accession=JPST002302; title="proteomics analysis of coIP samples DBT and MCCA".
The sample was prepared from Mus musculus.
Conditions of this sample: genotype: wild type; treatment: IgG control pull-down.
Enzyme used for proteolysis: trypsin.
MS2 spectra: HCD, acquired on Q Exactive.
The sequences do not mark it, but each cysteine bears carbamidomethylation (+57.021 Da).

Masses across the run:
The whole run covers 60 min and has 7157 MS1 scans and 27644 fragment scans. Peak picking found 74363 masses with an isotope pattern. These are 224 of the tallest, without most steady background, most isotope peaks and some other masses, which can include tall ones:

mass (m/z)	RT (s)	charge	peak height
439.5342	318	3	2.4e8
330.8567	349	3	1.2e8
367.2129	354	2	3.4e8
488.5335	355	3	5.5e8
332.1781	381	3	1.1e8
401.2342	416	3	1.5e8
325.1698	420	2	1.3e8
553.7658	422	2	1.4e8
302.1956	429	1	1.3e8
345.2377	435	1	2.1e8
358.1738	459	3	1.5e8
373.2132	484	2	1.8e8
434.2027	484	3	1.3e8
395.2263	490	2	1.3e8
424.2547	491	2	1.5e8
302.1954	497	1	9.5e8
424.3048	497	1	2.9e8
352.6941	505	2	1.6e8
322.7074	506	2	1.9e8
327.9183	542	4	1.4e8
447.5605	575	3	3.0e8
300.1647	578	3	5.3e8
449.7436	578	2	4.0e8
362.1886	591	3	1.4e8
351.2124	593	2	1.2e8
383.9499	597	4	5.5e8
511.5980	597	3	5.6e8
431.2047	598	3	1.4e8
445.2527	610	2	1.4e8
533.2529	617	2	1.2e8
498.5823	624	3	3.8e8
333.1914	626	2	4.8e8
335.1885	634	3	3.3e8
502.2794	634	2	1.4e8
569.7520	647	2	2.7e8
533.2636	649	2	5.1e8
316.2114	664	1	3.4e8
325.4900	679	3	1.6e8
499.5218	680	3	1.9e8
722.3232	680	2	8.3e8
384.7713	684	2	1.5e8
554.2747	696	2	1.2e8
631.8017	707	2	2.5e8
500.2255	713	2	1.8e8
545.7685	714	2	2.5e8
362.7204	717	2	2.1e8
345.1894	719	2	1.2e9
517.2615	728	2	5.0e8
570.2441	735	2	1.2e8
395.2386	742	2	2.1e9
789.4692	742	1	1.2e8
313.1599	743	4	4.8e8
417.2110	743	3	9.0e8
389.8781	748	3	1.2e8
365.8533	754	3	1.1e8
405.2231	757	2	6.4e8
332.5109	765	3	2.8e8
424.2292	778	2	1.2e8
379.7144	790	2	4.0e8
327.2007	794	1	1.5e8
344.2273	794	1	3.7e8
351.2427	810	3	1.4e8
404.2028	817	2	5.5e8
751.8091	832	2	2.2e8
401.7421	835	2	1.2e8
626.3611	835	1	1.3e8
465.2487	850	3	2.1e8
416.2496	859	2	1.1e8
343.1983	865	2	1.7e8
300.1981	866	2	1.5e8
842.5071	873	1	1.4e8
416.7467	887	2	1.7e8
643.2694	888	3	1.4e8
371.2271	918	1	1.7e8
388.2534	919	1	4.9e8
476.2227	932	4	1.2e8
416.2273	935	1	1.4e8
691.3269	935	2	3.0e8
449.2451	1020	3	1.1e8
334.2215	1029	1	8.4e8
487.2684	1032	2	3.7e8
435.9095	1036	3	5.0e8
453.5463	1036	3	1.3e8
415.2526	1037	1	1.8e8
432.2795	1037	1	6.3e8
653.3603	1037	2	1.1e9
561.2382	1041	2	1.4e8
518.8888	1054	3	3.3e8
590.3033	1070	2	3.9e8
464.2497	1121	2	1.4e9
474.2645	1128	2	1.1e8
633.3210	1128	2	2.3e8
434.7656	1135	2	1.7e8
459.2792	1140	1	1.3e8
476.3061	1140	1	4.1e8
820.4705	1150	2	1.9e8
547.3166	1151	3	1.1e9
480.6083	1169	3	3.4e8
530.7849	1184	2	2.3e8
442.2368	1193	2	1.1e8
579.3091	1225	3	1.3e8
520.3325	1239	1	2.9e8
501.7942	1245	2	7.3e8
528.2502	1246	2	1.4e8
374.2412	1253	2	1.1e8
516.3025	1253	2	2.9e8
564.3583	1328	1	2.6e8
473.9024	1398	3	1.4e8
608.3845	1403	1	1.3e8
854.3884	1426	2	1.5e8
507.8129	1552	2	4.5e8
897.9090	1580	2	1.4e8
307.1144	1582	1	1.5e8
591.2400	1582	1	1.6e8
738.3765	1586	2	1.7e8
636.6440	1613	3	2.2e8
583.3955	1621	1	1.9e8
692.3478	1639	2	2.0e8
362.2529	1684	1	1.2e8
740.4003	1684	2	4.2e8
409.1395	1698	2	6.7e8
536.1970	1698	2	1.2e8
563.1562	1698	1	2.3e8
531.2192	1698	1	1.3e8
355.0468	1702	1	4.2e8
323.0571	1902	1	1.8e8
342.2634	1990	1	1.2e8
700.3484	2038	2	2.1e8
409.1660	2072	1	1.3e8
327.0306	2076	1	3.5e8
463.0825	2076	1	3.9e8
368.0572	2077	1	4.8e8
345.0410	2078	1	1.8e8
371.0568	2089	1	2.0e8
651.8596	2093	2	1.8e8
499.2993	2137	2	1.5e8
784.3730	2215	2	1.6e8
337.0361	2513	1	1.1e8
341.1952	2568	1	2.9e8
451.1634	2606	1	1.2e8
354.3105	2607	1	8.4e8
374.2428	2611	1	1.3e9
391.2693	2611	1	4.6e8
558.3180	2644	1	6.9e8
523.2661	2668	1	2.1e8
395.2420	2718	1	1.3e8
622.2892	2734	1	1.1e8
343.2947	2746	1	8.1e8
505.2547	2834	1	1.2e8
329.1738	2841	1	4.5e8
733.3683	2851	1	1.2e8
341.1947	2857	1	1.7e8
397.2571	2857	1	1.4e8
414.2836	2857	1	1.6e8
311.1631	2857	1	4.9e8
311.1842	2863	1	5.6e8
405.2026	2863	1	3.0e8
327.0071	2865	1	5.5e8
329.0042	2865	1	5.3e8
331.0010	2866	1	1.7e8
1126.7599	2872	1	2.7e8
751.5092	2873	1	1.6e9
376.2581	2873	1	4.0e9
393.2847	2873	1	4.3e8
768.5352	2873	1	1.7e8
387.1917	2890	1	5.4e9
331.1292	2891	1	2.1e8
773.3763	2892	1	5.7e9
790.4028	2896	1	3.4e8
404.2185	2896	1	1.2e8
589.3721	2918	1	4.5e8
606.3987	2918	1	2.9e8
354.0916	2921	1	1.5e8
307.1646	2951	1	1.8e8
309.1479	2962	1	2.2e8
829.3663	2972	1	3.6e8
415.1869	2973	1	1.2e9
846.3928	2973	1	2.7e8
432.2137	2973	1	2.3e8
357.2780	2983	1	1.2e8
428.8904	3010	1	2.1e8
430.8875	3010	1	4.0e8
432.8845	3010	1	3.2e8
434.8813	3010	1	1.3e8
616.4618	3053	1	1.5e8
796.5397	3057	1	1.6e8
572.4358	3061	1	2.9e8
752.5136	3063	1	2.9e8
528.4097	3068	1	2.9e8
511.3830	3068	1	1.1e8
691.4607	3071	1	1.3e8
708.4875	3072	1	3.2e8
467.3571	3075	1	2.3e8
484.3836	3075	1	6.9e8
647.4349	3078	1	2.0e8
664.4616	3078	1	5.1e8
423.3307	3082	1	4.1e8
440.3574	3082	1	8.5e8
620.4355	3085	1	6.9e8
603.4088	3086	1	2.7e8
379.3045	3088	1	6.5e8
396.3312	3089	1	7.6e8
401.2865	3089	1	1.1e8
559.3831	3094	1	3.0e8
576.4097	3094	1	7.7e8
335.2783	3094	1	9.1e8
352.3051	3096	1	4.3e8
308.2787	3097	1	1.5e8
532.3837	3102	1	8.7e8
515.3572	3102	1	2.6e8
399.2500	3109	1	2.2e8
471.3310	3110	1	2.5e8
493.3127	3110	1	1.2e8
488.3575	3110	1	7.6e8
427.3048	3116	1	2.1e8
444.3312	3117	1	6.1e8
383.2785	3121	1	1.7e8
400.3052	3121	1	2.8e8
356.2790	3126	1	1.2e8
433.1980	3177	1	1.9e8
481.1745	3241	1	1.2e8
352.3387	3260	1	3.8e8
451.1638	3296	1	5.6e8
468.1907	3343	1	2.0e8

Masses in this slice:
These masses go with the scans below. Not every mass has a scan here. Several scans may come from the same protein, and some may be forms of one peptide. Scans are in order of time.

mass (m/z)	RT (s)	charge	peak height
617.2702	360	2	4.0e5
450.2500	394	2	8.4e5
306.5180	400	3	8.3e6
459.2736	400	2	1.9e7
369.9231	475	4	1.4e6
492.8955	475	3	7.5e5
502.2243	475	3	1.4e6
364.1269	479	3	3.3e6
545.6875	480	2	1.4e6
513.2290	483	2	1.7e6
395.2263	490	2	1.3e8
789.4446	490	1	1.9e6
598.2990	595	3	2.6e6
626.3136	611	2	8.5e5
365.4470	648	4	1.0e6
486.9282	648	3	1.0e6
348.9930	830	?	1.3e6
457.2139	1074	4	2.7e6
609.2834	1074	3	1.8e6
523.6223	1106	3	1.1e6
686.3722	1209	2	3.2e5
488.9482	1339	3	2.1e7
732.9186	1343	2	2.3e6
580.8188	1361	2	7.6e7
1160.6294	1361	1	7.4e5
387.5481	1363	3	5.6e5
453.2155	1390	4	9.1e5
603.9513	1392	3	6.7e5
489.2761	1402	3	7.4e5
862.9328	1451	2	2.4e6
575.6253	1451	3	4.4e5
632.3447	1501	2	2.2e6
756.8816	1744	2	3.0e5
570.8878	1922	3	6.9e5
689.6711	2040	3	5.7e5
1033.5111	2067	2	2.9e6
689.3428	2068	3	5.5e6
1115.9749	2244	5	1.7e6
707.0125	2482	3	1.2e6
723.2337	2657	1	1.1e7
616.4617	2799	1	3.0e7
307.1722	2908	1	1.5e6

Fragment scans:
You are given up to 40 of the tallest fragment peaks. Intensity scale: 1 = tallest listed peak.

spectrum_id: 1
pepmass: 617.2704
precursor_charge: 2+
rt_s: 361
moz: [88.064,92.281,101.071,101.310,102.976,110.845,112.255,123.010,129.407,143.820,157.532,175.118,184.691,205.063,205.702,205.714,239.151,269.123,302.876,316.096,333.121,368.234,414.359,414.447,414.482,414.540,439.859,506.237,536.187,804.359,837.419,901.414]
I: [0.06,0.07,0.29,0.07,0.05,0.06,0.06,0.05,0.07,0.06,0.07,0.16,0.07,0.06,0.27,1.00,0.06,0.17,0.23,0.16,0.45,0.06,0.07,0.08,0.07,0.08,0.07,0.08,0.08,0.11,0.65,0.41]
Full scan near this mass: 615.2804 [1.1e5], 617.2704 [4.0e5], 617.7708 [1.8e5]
Top candidate: M[Oxidation]GQPGPGSM[Oxidation]PSR, probability 90%
Fragment assignments: 101.071 is immonium Q; 175.118 is y1; 205.063 is b2; 269.123 is b3-CH4SO; 316.096 is b3-NH3; 333.121 is b3; 506.237 is y4; 804.359 is y8; 837.419 is y9-CH4SO; 901.414 is y9

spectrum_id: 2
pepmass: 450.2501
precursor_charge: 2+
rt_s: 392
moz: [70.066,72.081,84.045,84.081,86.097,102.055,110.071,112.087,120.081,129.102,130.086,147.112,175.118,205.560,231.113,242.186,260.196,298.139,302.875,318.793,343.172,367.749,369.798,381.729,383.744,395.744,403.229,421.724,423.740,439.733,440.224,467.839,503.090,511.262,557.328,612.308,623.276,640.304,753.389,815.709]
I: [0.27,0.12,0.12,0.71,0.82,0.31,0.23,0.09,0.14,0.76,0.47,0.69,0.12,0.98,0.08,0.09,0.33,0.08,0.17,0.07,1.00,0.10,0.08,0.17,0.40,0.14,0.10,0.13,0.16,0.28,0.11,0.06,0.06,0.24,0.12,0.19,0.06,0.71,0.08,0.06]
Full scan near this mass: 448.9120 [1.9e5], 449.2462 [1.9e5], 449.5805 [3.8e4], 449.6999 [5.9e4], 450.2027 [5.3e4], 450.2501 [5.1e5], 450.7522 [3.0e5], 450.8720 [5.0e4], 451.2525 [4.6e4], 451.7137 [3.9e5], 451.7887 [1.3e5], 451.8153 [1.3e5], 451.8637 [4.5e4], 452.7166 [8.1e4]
Top candidate: RADPAELK, probability 99%
Fragment assignments: 70.066 is immonium P; 84.045 is immonium E-H2O; 84.081 is immonium K-NH3; 86.097 is immonium L/I; 102.055 is immonium E; 112.087 is immonium R-NH3; 129.102 is y1-H2O; 130.086 is y1-NH3; 147.112 is y1; 242.186 is y2-H2O; 260.196 is y2; 298.139 is internal PAE; 343.172 is b3; 440.224 is b4; 511.262 is b5; 557.328 is y5; 612.308 is a6; 623.276 is b6-NH3; 640.304 is b6; 753.389 is b7

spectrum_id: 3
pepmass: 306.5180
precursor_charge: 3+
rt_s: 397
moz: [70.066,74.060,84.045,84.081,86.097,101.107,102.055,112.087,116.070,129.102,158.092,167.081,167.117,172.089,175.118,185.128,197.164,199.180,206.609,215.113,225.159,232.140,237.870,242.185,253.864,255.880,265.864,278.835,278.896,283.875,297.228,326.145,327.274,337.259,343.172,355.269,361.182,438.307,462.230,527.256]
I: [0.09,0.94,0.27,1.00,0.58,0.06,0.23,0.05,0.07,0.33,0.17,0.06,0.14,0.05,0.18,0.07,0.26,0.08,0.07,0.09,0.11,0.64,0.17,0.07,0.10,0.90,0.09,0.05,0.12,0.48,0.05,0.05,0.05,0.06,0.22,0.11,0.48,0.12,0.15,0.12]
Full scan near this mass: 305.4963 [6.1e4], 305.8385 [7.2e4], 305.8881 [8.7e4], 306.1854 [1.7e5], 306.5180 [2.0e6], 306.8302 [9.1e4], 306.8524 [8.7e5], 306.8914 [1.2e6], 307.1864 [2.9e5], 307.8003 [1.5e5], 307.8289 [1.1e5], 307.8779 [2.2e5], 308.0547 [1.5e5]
Top candidate: KILTTEGR, probability 99%
Fragment assignments: 74.060 is immonium T; 84.045 is immonium E-H2O; 84.081 is immonium K-NH3; 86.097 is immonium L/I; 101.107 is a1; 102.055 is immonium E; 112.087 is immonium R-NH3; 158.092 is y1-NH3; 172.089 is y3-H2O²⁺; 175.118 is y1; 215.113 is y2-NH3; 225.159 is b2-NH3; 232.140 is y2; 242.185 is b2; 327.274 is a3; 337.259 is b3-H2O; 343.172 is y3-H2O; 355.269 is b3; 361.182 is y3; 438.307 is b4-H2O; 462.230 is y4

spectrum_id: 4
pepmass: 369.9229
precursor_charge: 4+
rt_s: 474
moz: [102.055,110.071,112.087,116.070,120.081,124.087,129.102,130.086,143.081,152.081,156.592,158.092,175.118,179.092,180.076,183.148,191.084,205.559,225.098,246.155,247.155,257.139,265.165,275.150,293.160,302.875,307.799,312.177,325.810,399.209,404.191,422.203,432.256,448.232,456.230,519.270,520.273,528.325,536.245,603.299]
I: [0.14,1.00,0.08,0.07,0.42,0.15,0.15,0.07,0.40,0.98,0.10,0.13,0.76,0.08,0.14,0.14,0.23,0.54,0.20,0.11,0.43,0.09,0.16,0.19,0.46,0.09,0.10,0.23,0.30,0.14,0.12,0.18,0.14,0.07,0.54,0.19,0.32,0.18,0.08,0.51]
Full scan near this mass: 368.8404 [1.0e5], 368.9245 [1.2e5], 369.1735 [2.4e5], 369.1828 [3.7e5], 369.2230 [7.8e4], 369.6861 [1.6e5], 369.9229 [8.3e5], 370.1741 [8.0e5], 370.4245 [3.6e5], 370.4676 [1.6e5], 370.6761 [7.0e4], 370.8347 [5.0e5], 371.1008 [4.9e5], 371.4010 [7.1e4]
Top candidate: [Acetyl]-HLENNSHFGSHR, probability 85%
Fragment assignments: 102.055 is immonium E; 110.071 is immonium H; 112.087 is immonium R-NH3; 120.081 is immonium F; 152.081 is a1; 156.592 is y2²⁺; 158.092 is y1-NH3; 175.118 is y1; 180.076 is b1; 225.098 is internal SH; 265.165 is a2; 275.150 is b2-H2O; 293.160 is b2; 312.177 is y2; 399.209 is y3; 404.191 is b3-H2O; 422.203 is b3; 456.230 is y4; 536.245 is b4; 603.299 is y5

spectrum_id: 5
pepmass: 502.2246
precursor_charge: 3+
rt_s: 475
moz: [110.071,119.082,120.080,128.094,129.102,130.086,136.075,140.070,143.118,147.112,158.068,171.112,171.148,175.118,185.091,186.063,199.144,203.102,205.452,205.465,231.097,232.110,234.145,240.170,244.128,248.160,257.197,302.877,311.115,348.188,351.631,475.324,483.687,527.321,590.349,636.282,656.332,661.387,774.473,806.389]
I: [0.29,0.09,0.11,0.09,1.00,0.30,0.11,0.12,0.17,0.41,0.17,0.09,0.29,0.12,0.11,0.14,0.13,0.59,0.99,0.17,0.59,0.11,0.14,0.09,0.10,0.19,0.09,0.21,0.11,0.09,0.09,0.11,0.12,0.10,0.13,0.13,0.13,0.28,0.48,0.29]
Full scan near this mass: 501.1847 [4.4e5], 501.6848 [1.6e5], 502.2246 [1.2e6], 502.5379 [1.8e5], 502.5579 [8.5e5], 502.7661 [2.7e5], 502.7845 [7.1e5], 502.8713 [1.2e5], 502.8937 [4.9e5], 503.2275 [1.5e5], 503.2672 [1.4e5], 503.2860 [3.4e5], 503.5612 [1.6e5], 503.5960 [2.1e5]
Top candidate: unknown

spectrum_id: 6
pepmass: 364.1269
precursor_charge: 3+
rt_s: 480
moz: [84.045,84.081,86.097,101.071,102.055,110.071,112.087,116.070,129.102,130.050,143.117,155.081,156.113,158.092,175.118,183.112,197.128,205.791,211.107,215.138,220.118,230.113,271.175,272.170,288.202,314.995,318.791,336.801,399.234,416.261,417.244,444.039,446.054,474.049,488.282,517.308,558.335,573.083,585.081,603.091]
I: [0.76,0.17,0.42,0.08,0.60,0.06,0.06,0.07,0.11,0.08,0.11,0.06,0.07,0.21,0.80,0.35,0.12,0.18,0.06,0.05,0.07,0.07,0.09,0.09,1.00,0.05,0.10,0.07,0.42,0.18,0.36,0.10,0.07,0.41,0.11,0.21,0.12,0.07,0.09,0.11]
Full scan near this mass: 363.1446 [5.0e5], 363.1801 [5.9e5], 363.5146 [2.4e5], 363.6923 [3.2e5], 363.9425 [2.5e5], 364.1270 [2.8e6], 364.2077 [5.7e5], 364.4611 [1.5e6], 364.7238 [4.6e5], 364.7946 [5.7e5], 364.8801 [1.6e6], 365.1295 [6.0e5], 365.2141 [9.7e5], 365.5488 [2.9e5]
Top candidate: M[Oxidation]SGEEAEIR with an iron(III) ion in place of three protons (+52.911 Da) (unlocalised), probability 90%
Fragment assignments: 84.045 is immonium E-H2O; 86.097 is immonium L/I; 102.055 is immonium E; 112.087 is immonium R-NH3; 158.092 is y1-NH3; 175.118 is y1; 271.175 is y2-NH3; 288.202 is y2; 399.234 is y3-H2O; 417.244 is y3; 446.054 is a4; 474.049 is b4; 488.282 is y4; 585.081 is b5-H2O; 603.091 is b5

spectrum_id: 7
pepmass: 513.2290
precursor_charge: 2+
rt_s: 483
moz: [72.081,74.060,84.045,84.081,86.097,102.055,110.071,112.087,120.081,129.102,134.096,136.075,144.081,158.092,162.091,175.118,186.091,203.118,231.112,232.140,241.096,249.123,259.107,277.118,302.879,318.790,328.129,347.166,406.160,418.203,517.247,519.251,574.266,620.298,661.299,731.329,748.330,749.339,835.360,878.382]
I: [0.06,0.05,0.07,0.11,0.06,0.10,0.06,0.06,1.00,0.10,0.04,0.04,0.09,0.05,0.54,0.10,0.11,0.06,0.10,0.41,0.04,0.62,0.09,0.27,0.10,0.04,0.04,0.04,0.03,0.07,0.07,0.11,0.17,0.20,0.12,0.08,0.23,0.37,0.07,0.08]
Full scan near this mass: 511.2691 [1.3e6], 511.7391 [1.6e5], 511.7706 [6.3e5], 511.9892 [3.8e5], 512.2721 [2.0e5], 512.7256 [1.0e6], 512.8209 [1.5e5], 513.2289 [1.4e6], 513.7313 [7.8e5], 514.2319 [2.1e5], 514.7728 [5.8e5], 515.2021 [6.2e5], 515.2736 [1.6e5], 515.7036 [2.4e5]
Top candidate: unidentified

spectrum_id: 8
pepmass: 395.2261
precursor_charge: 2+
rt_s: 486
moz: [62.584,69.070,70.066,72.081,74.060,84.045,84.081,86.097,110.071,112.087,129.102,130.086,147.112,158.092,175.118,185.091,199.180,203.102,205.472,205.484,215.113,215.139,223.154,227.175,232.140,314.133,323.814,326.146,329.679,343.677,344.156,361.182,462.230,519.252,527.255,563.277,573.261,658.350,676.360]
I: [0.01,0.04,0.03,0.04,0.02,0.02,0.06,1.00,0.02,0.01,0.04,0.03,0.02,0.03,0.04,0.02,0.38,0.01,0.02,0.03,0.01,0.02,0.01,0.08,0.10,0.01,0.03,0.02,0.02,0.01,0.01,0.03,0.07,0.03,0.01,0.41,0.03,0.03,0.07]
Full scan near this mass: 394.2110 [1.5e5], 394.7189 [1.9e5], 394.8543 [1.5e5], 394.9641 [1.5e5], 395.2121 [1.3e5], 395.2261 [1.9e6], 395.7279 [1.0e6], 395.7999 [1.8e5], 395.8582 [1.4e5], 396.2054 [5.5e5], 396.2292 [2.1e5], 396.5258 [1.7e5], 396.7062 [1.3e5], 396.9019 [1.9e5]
Compared with scan 3, this peptide measures about 128.09 Da lighter. Recurring here: scan 3's y1, y2, y3 and y4. Shifted by that mass: scan 3's b3 to 227.175 (b2 here).
Top candidate: ILTTEGR, probability 99%
Fragment assignments: 74.060 is immonium T; 84.045 is immonium E-H2O; 86.097 is immonium L/I; 112.087 is immonium R-NH3; 158.092 is y1-NH3; 175.118 is y1; 185.091 is internal TT-H2O; 199.180 is a2; 203.102 is internal TT; 215.113 is y2-NH3; 215.139 is internal LT; 227.175 is b2; 232.140 is y2; 329.679 is y6-H2O²⁺; 344.156 is y3-NH3; 361.182 is y3; 462.230 is y4; 563.277 is y5; 658.350 is y6-H2O; 676.360 is y6

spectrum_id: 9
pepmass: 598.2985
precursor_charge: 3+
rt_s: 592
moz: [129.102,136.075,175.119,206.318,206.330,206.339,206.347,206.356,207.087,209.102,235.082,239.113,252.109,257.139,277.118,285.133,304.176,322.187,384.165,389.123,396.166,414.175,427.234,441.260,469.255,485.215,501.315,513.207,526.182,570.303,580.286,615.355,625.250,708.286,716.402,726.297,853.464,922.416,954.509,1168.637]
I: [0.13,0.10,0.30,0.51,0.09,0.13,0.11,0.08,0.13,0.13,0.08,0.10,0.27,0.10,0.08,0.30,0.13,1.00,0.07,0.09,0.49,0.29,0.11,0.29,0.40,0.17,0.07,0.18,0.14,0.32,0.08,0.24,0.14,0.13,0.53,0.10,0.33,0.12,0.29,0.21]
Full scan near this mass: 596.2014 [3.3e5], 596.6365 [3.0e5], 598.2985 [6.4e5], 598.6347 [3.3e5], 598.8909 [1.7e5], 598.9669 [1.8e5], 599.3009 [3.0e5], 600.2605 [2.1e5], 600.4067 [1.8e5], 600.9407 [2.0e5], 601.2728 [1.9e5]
Top candidate: HNNCVTLTHTNQVVR, probability 99%
Fragment assignments: 175.119 is y1; 235.082 is b2-NH3; 239.113 is internal TH; 252.109 is b2; 389.123 is internal NNC; 427.234 is y7²⁺; 501.315 is y4; 526.182 is b4; 615.355 is y5; 625.250 is b5; 708.286 is b6-H2O; 716.402 is y6; 726.297 is b6; 853.464 is y7; 922.416 is b8-H2O; 954.509 is y8; 1168.637 is y10

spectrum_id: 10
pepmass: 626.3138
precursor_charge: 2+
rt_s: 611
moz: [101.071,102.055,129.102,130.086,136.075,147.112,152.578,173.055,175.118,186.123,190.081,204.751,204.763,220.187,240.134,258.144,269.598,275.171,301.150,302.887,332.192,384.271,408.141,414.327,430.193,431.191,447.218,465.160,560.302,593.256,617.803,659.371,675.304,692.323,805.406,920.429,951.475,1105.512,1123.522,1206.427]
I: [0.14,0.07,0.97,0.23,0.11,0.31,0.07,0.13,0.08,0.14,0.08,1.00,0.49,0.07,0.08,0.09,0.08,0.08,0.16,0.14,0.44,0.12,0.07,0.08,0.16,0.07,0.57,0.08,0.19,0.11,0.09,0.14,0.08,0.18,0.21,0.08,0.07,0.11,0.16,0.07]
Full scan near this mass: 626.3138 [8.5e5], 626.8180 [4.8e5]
Top candidate: KGDEYVIN[Deamidated]GQK, probability 99%
Fragment assignments: 101.071 is immonium Q; 102.055 is immonium E; 129.102 is y1-H2O; 130.086 is y1-NH3; 136.075 is immonium Y; 147.112 is y1; 173.055 is internal GD; 186.123 is b2; 258.144 is y2-NH3; 275.171 is y2; 301.150 is b3; 332.192 is y3; 408.141 is internal DEY; 430.193 is b4; 447.218 is y4; 465.160 is internal GDEY; 560.302 is y5; 593.256 is b5; 617.803 is parent-NH3²⁺; 659.371 is y6; 692.323 is b6; 805.406 is b7; 920.429 is b8; 951.475 is y8; 1105.512 is b10; 1123.522 is y10

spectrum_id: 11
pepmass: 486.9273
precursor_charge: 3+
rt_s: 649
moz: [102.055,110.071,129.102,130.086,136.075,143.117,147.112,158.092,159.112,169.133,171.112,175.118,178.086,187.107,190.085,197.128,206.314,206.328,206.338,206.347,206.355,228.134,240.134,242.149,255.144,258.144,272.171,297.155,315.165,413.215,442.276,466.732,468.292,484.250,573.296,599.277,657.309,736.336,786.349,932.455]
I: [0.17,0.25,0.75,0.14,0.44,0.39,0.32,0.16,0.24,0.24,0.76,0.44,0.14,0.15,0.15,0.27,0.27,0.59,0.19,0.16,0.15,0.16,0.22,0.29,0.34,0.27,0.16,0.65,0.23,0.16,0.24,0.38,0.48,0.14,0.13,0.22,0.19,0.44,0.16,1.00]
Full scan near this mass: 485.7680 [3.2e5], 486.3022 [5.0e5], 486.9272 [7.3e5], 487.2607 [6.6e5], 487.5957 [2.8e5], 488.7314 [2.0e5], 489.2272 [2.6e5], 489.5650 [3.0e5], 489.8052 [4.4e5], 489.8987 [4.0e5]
Top candidate: IGAVSVPVHN[Deamidated]AHEK, probability 99%
Fragment assignments: 102.055 is immonium E; 110.071 is immonium H; 129.102 is y1-H2O; 130.086 is y1-NH3; 143.117 is a2; 147.112 is y1; 171.112 is b2; 228.134 is internal GAV; 242.149 is b3; 258.144 is y2-H2O; 315.165 is internal GAVS; 413.215 is y3; 466.732 is y8²⁺; 484.250 is y4; 599.277 is y5; 657.309 is internal PVHN[Deamidated]AH; 736.336 is y6; 932.455 is y8

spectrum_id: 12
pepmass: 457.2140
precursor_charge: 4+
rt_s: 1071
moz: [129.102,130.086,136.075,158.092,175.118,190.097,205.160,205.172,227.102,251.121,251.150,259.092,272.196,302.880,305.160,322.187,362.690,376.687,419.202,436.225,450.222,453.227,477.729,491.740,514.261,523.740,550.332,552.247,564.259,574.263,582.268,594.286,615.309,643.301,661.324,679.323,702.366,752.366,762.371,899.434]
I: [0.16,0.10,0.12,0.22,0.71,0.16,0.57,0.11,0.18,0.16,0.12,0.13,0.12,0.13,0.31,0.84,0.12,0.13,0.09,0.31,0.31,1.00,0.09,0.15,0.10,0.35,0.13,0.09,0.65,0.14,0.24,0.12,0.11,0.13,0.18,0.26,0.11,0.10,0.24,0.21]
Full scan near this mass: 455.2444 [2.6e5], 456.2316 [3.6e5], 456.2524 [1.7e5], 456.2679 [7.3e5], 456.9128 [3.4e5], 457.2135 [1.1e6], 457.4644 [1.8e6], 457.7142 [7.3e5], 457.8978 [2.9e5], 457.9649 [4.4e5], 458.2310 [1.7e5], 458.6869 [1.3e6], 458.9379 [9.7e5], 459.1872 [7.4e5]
Top candidate: FDRLETHM[Oxidation]TPEMFR, probability 99%
Fragment assignments: 158.092 is y1-NH3; 175.118 is y1; 227.102 is internal PE; 305.160 is y2-NH3; 322.187 is y2; 419.202 is b3; 450.222 is b7²⁺; 453.227 is y3; 514.261 is internal DRLE; 523.740 is b8²⁺; 564.259 is y4-H2O; 574.263 is b9²⁺; 582.268 is y4; 661.324 is b5; 679.323 is y5; 762.371 is b6; 899.434 is b7

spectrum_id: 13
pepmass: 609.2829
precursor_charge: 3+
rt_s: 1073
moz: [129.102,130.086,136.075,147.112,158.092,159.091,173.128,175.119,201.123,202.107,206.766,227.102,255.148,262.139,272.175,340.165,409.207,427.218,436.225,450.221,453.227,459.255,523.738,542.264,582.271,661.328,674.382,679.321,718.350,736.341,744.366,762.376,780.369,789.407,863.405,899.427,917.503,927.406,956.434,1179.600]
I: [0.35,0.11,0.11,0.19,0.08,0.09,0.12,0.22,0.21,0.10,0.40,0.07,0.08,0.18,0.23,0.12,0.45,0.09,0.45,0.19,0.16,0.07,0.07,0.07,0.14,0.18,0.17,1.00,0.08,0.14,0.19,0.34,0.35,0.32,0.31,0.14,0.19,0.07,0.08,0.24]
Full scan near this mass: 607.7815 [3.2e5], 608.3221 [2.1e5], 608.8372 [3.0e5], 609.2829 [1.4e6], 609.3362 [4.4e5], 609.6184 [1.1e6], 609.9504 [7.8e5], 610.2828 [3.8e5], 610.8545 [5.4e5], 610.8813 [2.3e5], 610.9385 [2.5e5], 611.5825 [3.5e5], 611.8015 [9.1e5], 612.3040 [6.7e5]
Same neutral mass as scan 12, in a different charge state and at about the same time. Recurring here: that scan's b6, b7, b7²⁺, b8²⁺, y1, y3, y4 and y5.
Top candidate: FDRLETHM[Oxidation]TPEMFR, probability 99%
Fragment assignments: 158.092 is y1-NH3; 175.119 is y1; 340.165 is y5²⁺; 450.221 is b7²⁺; 453.227 is y3; 523.738 is b8²⁺; 582.271 is y4; 661.328 is b5; 679.321 is y5; 744.366 is b6-H2O; 762.376 is b6; 780.369 is y6; 863.405 is y7-CH4SO; 899.427 is b7; 927.406 is y7

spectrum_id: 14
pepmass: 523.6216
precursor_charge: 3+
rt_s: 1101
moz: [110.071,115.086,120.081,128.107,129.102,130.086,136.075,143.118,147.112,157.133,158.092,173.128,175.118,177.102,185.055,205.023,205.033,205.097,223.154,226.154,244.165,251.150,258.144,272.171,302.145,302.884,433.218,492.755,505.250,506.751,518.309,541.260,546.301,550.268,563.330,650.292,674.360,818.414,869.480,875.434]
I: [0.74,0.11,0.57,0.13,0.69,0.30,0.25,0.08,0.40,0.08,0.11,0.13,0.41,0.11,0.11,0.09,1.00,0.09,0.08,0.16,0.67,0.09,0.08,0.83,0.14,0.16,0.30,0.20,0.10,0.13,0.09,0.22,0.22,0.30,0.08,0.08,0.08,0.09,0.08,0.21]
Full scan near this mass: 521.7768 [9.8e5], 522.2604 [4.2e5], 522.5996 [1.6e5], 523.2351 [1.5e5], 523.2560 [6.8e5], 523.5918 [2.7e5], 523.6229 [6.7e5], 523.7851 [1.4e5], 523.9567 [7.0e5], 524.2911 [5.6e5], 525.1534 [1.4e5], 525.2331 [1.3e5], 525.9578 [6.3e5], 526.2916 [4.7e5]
Top candidate: RFELQGSGHSLLPK, probability 99%
Fragment assignments: 110.071 is immonium H; 120.081 is immonium F; 129.102 is y1-H2O; 130.086 is y1-NH3; 147.112 is y1; 226.154 is y2-H2O; 244.165 is y2; 433.218 is b3; 506.751 is b9²⁺; 518.309 is a4; 541.260 is b10-H2O²⁺; 546.301 is b4; 550.268 is b10²⁺; 674.360 is b5; 818.414 is b7; 875.434 is b8

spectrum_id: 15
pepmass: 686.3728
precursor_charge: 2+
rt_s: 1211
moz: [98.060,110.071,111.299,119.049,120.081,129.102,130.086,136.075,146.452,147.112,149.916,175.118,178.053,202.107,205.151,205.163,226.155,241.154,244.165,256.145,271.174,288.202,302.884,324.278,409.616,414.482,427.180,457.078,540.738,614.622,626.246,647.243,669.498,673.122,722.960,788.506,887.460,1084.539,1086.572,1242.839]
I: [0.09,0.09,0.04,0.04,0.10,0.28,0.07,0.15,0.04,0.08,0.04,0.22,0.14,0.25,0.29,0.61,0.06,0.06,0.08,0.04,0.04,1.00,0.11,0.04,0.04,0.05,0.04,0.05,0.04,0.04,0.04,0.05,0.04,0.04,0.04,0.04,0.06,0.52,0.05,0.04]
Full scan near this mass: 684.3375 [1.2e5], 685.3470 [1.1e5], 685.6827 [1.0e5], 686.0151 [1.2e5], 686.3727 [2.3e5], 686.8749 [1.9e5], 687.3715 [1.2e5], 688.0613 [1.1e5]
Top candidate: no reliable match

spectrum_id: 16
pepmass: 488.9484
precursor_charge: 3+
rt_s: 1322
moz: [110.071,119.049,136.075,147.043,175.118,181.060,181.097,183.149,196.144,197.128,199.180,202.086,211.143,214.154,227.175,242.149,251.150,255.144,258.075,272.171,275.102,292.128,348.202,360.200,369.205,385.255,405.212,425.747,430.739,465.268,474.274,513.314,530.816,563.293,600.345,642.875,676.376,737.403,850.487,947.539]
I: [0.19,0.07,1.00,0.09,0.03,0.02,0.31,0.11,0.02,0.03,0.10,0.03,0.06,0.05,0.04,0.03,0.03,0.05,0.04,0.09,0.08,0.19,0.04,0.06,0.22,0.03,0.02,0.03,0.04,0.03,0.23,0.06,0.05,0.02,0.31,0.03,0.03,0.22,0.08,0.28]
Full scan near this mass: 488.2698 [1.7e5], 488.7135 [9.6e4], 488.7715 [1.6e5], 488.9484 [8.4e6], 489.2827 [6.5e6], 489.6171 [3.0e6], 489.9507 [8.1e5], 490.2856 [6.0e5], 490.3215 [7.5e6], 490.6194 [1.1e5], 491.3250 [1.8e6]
Top candidate: YQILPLHSQIPR, probability 99%
Fragment assignments: 110.071 is immonium H; 136.075 is immonium Y; 175.118 is y1; 183.149 is internal LP-CO; 199.180 is internal IL-CO; 211.143 is internal LP; 214.154 is internal QI-CO; 227.175 is internal IL; 242.149 is internal QI; 251.150 is internal LH; 255.144 is y2-NH3; 272.171 is y2; 275.102 is b2-NH3; 292.128 is b2; 348.202 is internal PLH; 360.200 is y6-H2O²⁺; 369.205 is y6²⁺; 385.255 is y3; 405.212 is b3; 425.747 is y7²⁺; 465.268 is y8-H2O²⁺; 474.274 is y8²⁺; 513.314 is y4; 530.816 is y9²⁺; 563.293 is internal PLHSQ; 600.345 is y5; 642.875 is y11-NH3²⁺; 676.376 is internal PLHSQI; 737.403 is y6; 850.487 is y7; 947.539 is y8

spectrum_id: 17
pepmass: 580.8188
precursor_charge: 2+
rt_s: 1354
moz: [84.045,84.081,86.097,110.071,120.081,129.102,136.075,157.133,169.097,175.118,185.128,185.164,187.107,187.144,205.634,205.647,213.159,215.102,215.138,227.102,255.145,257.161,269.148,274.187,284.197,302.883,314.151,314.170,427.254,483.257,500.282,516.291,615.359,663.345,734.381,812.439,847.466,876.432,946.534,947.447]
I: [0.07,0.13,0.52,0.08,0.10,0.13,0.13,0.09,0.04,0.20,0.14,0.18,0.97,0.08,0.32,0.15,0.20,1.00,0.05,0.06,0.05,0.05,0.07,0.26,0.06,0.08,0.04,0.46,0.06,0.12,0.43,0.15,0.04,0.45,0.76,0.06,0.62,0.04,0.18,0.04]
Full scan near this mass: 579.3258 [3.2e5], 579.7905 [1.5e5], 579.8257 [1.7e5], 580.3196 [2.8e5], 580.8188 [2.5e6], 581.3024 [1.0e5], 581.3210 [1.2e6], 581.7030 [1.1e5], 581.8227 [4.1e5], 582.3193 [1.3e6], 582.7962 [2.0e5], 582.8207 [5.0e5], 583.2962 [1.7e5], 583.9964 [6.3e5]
Top candidate: DVVLAYPEVR, probability 99%
Fragment assignments: 84.045 is immonium E-H2O; 86.097 is immonium L/I; 136.075 is immonium Y; 157.133 is internal LA-CO; 175.118 is y1; 185.128 is internal LA; 185.164 is internal VL-CO; 187.107 is a2; 213.159 is internal VL; 215.102 is b2; 227.102 is internal PE; 257.161 is y2-NH3; 274.187 is y2; 284.197 is internal VLA; 314.170 is b3; 427.254 is b4; 483.257 is y4-NH3; 500.282 is y4; 663.345 is y5; 734.381 is y6; 847.466 is y7; 946.534 is y8

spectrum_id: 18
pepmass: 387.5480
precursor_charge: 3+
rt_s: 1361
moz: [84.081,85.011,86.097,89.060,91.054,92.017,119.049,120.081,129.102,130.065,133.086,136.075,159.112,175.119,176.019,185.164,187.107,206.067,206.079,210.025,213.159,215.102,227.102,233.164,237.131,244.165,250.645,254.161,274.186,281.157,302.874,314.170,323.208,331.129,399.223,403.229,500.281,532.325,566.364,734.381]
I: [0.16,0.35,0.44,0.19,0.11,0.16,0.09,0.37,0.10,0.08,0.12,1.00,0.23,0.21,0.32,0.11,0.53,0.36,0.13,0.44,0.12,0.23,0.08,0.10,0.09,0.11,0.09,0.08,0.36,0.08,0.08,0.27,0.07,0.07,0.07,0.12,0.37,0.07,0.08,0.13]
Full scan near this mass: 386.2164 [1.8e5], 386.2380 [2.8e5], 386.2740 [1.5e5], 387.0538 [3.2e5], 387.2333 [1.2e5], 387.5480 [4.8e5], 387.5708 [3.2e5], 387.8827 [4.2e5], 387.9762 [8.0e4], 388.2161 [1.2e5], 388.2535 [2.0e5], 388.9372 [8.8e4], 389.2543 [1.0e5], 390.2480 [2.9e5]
Same neutral mass as scan 17, in a different charge state and at about the same time. The peaks in common include scan 17's b2, b3, y1, y2, y4 and y6.
Top candidate: DVVLAYPEVR, probability 99%
Fragment assignments: 86.097 is immonium L/I; 136.075 is immonium Y; 175.119 is y1; 185.164 is internal VL-CO; 187.107 is a2; 213.159 is internal VL; 215.102 is b2; 227.102 is internal PE; 250.645 is y4²⁺; 274.186 is y2; 314.170 is b3; 403.229 is y3; 500.281 is y4; 734.381 is y6

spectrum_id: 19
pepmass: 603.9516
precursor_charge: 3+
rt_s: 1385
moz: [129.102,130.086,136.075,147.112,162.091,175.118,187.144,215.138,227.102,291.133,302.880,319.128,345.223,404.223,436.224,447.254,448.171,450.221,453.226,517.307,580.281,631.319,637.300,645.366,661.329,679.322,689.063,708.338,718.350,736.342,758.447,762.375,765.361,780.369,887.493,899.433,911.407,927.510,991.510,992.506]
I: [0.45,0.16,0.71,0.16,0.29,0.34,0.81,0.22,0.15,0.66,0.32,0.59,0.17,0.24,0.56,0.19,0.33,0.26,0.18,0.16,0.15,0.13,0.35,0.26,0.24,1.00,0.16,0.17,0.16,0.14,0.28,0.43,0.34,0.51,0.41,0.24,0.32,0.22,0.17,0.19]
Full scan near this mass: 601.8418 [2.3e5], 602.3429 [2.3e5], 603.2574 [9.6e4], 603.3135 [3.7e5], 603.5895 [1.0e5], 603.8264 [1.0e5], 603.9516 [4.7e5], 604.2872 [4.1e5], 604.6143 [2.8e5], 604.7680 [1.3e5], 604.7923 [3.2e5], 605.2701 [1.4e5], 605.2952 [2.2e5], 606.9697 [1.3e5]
Compared with scan 13, the neutral mass is about 15.99 Da lighter. Recurring here: scan 13's b5, b6, b7, b7²⁺, y1, y3, y5 and y6. Shifted by that mass: that scan's y7 to 911.407.
Top candidate: FDRLETHMTPEMFR, probability 99%
Fragment assignments: 175.118 is y1; 450.221 is b7²⁺; 453.226 is y3; 661.329 is b5; 679.322 is y5; 762.375 is b6; 765.361 is y12-H2O²⁺; 780.369 is y6; 899.433 is b7; 911.407 is y7

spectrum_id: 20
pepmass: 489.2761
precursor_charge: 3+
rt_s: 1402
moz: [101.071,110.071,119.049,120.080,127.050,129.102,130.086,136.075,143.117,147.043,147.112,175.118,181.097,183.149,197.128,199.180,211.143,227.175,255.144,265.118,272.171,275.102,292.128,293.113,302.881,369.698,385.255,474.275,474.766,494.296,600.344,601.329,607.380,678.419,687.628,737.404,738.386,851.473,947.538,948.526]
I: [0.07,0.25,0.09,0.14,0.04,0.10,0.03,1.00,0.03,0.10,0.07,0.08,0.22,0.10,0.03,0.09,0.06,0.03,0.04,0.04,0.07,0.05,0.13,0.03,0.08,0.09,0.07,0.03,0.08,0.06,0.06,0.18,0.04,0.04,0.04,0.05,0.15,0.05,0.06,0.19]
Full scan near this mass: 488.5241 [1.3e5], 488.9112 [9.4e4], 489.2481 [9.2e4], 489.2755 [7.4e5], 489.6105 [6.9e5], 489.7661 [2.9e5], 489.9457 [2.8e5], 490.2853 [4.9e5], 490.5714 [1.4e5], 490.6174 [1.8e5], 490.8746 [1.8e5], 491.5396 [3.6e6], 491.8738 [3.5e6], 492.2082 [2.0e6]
Against scan 16, the neutral mass is about 0.98 Da heavier. The peaks in common include that scan's b2, y1, y2 and y3. Moved by the same mass, divided by the ion's charge: scan 16's y5 to 601.329, y6 to 738.386, y6²⁺ to 369.698, y7 to 851.473, y8 to 948.526.
Top candidate: YQILPLHSQ[Deamidated]IPR, probability 95%
Fragment assignments: 101.071 is immonium Q; 110.071 is immonium H; 136.075 is immonium Y; 175.118 is y1; 183.149 is internal LP-CO; 199.180 is internal IL-CO; 211.143 is internal LP; 227.175 is internal IL; 255.144 is y2-NH3; 272.171 is y2; 275.102 is b2-NH3; 292.128 is b2; 369.698 is y6²⁺; 385.255 is y3; 474.766 is y8²⁺; 601.329 is y5; 738.386 is y6; 851.473 is y7; 948.526 is y8

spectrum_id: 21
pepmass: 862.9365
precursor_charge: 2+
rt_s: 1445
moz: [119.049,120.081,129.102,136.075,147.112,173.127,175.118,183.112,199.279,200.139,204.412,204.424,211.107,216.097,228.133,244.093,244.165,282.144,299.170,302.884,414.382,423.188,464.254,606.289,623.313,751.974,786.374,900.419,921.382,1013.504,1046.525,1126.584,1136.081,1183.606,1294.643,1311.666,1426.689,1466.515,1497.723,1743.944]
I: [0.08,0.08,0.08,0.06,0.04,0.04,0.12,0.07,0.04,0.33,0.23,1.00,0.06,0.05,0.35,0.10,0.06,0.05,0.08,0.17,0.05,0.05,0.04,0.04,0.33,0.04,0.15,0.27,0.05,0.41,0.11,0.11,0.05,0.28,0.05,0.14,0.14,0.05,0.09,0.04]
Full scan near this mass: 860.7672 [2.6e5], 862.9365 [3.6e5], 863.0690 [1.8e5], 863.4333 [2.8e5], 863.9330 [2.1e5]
Top candidate: NLADQGIINYPYSTR, probability 99%
Fragment assignments: 136.075 is immonium Y; 175.118 is y1; 200.139 is a2; 211.107 is b2-NH3; 216.097 is internal DQ-CO; 228.133 is b2; 244.093 is internal DQ; 282.144 is b3-NH3; 299.170 is b3; 606.289 is y5-NH3; 623.313 is y5; 786.374 is y6; 900.419 is y7; 1013.504 is y8; 1126.584 is y9; 1183.606 is y10; 1294.643 is y11-NH3; 1311.666 is y11; 1426.689 is y12; 1497.723 is y13

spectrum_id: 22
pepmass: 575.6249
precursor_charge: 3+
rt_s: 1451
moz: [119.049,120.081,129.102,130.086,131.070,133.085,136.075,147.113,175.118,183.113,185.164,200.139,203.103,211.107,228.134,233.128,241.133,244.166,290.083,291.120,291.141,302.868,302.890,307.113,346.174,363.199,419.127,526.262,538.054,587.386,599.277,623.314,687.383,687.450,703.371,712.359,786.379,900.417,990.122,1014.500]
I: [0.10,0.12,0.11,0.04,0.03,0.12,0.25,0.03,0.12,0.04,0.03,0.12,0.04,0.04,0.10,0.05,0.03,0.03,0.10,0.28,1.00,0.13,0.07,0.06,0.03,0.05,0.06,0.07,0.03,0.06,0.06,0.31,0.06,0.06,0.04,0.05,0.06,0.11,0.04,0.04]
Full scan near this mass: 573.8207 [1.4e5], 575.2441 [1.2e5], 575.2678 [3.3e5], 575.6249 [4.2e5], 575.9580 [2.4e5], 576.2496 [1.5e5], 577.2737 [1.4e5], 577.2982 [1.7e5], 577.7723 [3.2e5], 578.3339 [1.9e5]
Same neutral mass as scan 21, in a different charge state and at about the same time. Shared peaks include scan 21's b2, y1, y5, y6 and y7.
Top candidate: NLADQGIINYPYSTR, probability 99%
Fragment assignments: 136.075 is immonium Y; 175.118 is y1; 200.139 is a2; 211.107 is b2-NH3; 228.134 is b2; 346.174 is y3-NH3; 363.199 is y3; 526.262 is y4; 599.277 is b6; 623.314 is y5; 712.359 is b7; 786.379 is y6; 900.417 is y7

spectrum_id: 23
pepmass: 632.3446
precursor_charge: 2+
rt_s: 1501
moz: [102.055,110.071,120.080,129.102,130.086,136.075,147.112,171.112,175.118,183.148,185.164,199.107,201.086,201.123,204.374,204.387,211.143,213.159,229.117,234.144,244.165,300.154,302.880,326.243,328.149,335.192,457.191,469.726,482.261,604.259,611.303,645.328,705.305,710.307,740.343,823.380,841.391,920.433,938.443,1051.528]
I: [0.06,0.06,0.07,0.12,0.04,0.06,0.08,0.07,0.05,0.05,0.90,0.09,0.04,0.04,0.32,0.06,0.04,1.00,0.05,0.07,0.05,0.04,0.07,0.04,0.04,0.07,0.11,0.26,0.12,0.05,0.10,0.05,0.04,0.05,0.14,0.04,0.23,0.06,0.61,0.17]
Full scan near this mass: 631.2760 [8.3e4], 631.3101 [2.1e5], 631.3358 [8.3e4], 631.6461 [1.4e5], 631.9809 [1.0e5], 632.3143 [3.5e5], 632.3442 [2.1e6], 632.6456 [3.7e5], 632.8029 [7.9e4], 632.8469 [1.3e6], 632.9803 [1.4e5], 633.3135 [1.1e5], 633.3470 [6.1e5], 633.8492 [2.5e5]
Top candidate: LVLPTEEFTSK, probability 99%
Fragment assignments: 102.055 is immonium E; 120.080 is immonium F; 129.102 is y1-H2O; 130.086 is y1-NH3; 147.112 is y1; 171.112 is internal PT-CO; 183.148 is internal LP-CO; 185.164 is a2; 199.107 is internal PT; 211.143 is internal LP; 213.159 is b2; 234.144 is y2; 326.243 is b3; 328.149 is internal PTE; 335.192 is y3; 457.191 is internal PTEE; 469.726 is y8²⁺; 482.261 is y4; 604.259 is internal PTEEF; 611.303 is y5; 705.305 is internal PTEEFT; 740.343 is y6; 823.380 is y7-H2O; 841.391 is y7; 920.433 is y8-H2O; 938.443 is y8; 1051.528 is y9

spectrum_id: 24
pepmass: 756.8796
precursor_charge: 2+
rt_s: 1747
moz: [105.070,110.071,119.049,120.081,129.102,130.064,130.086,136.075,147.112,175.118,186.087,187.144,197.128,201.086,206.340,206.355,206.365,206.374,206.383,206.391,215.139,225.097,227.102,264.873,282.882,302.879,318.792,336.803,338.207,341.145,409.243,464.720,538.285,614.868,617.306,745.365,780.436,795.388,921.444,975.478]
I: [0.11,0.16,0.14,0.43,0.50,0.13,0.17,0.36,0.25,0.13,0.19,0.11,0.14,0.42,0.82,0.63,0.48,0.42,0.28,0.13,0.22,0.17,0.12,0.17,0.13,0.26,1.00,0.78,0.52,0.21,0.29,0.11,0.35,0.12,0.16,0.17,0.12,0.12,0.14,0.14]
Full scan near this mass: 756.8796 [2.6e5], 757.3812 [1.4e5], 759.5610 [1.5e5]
Top candidate: [Gln->pyro-Glu]-QLLAEMVQSHM[Oxidation]VK, probability 99%
Fragment assignments: 110.071 is immonium H; 129.102 is y1-H2O; 130.086 is y1-NH3; 147.112 is y1; 197.128 is a2; 338.207 is b3; 409.243 is b4; 538.285 is b5; 617.306 is y5; 745.365 is y6; 780.436 is y7-CH4SO; 975.478 is y8

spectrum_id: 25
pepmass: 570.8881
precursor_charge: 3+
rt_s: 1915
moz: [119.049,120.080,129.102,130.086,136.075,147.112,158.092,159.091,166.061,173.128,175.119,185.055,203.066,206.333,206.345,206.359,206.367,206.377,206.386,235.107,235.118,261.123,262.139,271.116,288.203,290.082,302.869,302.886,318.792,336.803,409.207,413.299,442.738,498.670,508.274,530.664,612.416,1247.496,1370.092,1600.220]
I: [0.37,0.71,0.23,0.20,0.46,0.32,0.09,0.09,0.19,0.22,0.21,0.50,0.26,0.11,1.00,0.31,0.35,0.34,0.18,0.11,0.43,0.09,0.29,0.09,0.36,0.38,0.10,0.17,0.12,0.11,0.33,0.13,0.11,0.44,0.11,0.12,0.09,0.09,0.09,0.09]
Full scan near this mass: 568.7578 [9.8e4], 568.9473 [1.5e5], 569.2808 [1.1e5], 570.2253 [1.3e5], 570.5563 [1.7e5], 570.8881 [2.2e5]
Top candidate: unassigned

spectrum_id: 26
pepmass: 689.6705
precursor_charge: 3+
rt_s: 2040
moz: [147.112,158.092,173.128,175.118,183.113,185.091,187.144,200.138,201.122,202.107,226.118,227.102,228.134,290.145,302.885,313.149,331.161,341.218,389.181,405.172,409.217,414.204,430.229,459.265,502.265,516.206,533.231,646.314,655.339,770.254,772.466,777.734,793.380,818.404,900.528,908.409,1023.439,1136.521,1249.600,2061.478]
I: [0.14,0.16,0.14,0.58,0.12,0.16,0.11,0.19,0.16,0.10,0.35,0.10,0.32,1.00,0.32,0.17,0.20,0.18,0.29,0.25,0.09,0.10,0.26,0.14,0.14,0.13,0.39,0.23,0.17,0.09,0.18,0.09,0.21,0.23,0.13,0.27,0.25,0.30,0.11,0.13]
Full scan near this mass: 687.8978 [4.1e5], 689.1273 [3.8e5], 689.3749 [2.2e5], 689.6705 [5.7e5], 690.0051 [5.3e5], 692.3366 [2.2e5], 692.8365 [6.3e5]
Top candidate: TTQVPQYILDDFIQN[Deamidated]DR, probability 99%
Fragment assignments: 158.092 is y1-NH3; 175.118 is y1; 185.091 is b2-H2O; 200.138 is internal QV-CO; 226.118 is internal PQ; 228.134 is internal QV; 290.145 is y2; 313.149 is b3-H2O; 331.161 is b3; 389.181 is internal PQY; 405.172 is y3; 430.229 is b4; 502.265 is internal PQYI; 516.206 is y4-NH3; 533.231 is y4; 646.314 is y5; 655.339 is b6; 793.380 is y6; 818.404 is b7; 908.409 is y7; 1023.439 is y8; 1136.521 is y9; 1249.600 is y10

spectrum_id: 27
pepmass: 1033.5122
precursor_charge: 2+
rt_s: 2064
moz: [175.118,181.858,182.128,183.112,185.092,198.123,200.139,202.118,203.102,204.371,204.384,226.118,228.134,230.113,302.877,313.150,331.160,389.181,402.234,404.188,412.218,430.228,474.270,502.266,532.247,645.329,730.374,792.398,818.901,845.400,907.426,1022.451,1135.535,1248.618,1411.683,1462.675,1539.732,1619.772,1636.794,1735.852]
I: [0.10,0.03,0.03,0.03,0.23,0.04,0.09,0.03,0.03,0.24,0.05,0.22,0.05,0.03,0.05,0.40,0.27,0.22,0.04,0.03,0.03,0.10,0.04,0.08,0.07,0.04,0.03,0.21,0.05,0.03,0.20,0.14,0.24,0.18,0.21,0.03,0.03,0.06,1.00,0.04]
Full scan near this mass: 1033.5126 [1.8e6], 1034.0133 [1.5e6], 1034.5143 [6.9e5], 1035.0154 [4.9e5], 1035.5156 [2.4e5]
Relative to scan 26, this peptide measures about 0.98 Da lighter. Recurring here: that scan's b3, b4 and y1. Shifted by that mass: scan 26's y3 to 404.188, y4 to 532.247, y5 to 645.329, y6 to 792.398, y7 to 907.426.
Top candidate: TTQVPQYILDDFIQNDR, probability 99%
Fragment assignments: 175.118 is y1; 185.092 is b2-H2O; 198.123 is internal PQ-CO; 200.139 is internal QV-CO; 202.118 is internal TQ-CO; 203.102 is b2; 226.118 is internal PQ; 228.134 is internal QV; 230.113 is internal TQ; 313.150 is b3-H2O; 331.160 is b3; 389.181 is internal PQY; 402.234 is a4; 404.188 is y3; 412.218 is b4-H2O; 430.228 is b4; 502.266 is internal PQYI; 532.247 is y4; 645.329 is y5; 730.374 is internal PQYILD; 792.398 is y6; 818.901 is y13²⁺; 907.426 is y7; 1022.451 is y8; 1135.535 is y9; 1248.618 is y10; 1411.683 is y11; 1539.732 is y12; 1619.772 is y13-NH3; 1636.794 is y13; 1735.852 is y14

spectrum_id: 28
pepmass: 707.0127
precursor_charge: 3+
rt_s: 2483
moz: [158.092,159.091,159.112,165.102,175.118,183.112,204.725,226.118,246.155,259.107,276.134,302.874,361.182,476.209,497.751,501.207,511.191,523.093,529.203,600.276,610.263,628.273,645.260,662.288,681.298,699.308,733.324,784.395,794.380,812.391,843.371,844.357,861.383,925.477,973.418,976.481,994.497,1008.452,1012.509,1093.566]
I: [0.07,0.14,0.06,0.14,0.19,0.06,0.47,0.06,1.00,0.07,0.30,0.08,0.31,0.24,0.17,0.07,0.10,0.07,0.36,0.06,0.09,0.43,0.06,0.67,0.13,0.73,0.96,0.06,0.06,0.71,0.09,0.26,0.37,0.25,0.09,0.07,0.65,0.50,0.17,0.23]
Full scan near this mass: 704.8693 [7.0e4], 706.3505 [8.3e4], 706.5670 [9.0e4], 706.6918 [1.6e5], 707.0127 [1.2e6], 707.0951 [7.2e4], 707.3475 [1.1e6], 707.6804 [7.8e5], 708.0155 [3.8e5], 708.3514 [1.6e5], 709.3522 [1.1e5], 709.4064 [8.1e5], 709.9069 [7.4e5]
Top candidate: [Acetyl]-FSDHVALLSVFQAWDDAR, probability 85%
Fragment assignments: 158.092 is y1-NH3; 159.091 is immonium W; 175.118 is y1; 246.155 is y2; 259.107 is b2-H2O; 276.134 is internal FQ; 361.182 is y3; 476.209 is y4; 497.751 is b9-H2O²⁺; 501.207 is a4; 511.191 is b4-H2O; 529.203 is b4; 600.276 is a5; 610.263 is b5-H2O; 628.273 is b5; 645.260 is y5-NH3; 662.288 is y5; 681.298 is b6-H2O; 699.308 is b6; 733.324 is y6; 784.395 is a7; 794.380 is b7-H2O; 812.391 is b7; 843.371 is y7-H2O; 844.357 is y7-NH3; 861.383 is y7; 925.477 is b8; 994.497 is b9-H2O; 1008.452 is y8; 1012.509 is b9; 1093.566 is b10-H2O

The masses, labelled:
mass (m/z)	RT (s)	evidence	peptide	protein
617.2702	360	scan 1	M[Oxidation]GQPGPGSM[Oxidation]PSR	Atxn2
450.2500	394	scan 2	RADPAELK	Slc25a13
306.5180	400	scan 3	KILTTEGR	Dhx9
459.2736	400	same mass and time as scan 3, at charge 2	KILTTEGR	Dhx9
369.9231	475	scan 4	[Acetyl]-HLENNSHFGSHR	Dhx9
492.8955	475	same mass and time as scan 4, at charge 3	[Acetyl]-HLENNSHFGSHR	Dhx9
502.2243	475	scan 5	unknown	-
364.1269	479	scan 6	M[Oxidation]SGEEAEIR with an iron(III) ion in place of three protons (+52.911 Da) (unlocalised)	Dhx9
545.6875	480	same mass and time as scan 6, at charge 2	M[Oxidation]SGEEAEIR with an iron(III) ion in place of three protons (+52.911 Da) (unlocalised)	Dhx9
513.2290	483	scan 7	unknown	-
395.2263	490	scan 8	ILTTEGR	Dhx9
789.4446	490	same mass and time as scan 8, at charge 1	ILTTEGR	Dhx9
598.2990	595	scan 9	HNNCVTLTHTNQVVR	Vwa8
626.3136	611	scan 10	KGDEYVIN[Deamidated]GQK	Acadm
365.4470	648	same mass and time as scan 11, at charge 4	IGAVSVPVHN[Deamidated]AHEK	Vwa8
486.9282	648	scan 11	IGAVSVPVHN[Deamidated]AHEK	Vwa8
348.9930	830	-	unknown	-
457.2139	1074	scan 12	FDRLETHM[Oxidation]TPEMFR	Dhx9
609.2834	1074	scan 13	FDRLETHM[Oxidation]TPEMFR	Dhx9
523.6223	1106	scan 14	RFELQGSGHSLLPK	Vwa8
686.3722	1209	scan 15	unknown	-
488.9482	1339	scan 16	YQILPLHSQIPR	Dhx9
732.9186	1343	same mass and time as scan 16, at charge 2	YQILPLHSQIPR	Dhx9
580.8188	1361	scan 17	DVVLAYPEVR	Dhx9
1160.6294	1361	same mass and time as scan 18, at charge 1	DVVLAYPEVR	Dhx9
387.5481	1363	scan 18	DVVLAYPEVR	Dhx9
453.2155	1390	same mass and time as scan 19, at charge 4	FDRLETHMTPEMFR	Dhx9
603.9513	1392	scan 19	FDRLETHMTPEMFR	Dhx9
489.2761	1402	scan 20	YQILPLHSQ[Deamidated]IPR	Dhx9
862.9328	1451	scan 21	NLADQGIINYPYSTR	Vwa8
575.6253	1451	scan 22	NLADQGIINYPYSTR	Vwa8
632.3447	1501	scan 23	LVLPTEEFTSK	Vwa8
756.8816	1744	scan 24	[Gln->pyro-Glu]-QLLAEMVQSHM[Oxidation]VK	Vwa8
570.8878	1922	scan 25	unknown	-
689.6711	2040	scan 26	TTQVPQYILDDFIQN[Deamidated]DR	Dhx9
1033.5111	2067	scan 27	TTQVPQYILDDFIQNDR	Dhx9
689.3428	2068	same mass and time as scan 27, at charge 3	TTQVPQYILDDFIQNDR	Dhx9
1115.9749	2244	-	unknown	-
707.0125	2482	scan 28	[Acetyl]-FSDHVALLSVFQAWDDAR	Dhx9
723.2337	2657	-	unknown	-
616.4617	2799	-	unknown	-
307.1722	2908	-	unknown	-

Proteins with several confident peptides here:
- Scans 3, 4, 6, 8, 12, 13, 16, 17, 18, 19, 20, 26, 27 and 28: 9 peptides of ATP-dependent RNA helicase A (Dhx9, O70133). These scans cover residues 420-436, 531-540, 671-694, 784-797, 914-940 and 1013-1020 of its 1380 residues.
- Scans 9, 11, 14, 21, 22, 23 and 24: 6 peptides of von Willebrand factor A domain-containing protein 8 (Vwa8, Q8CC88). These scans cover residues 360-373, 428-440, 732-745, 963-977, 1204-1214 and 1412-1426 of its 1905 residues.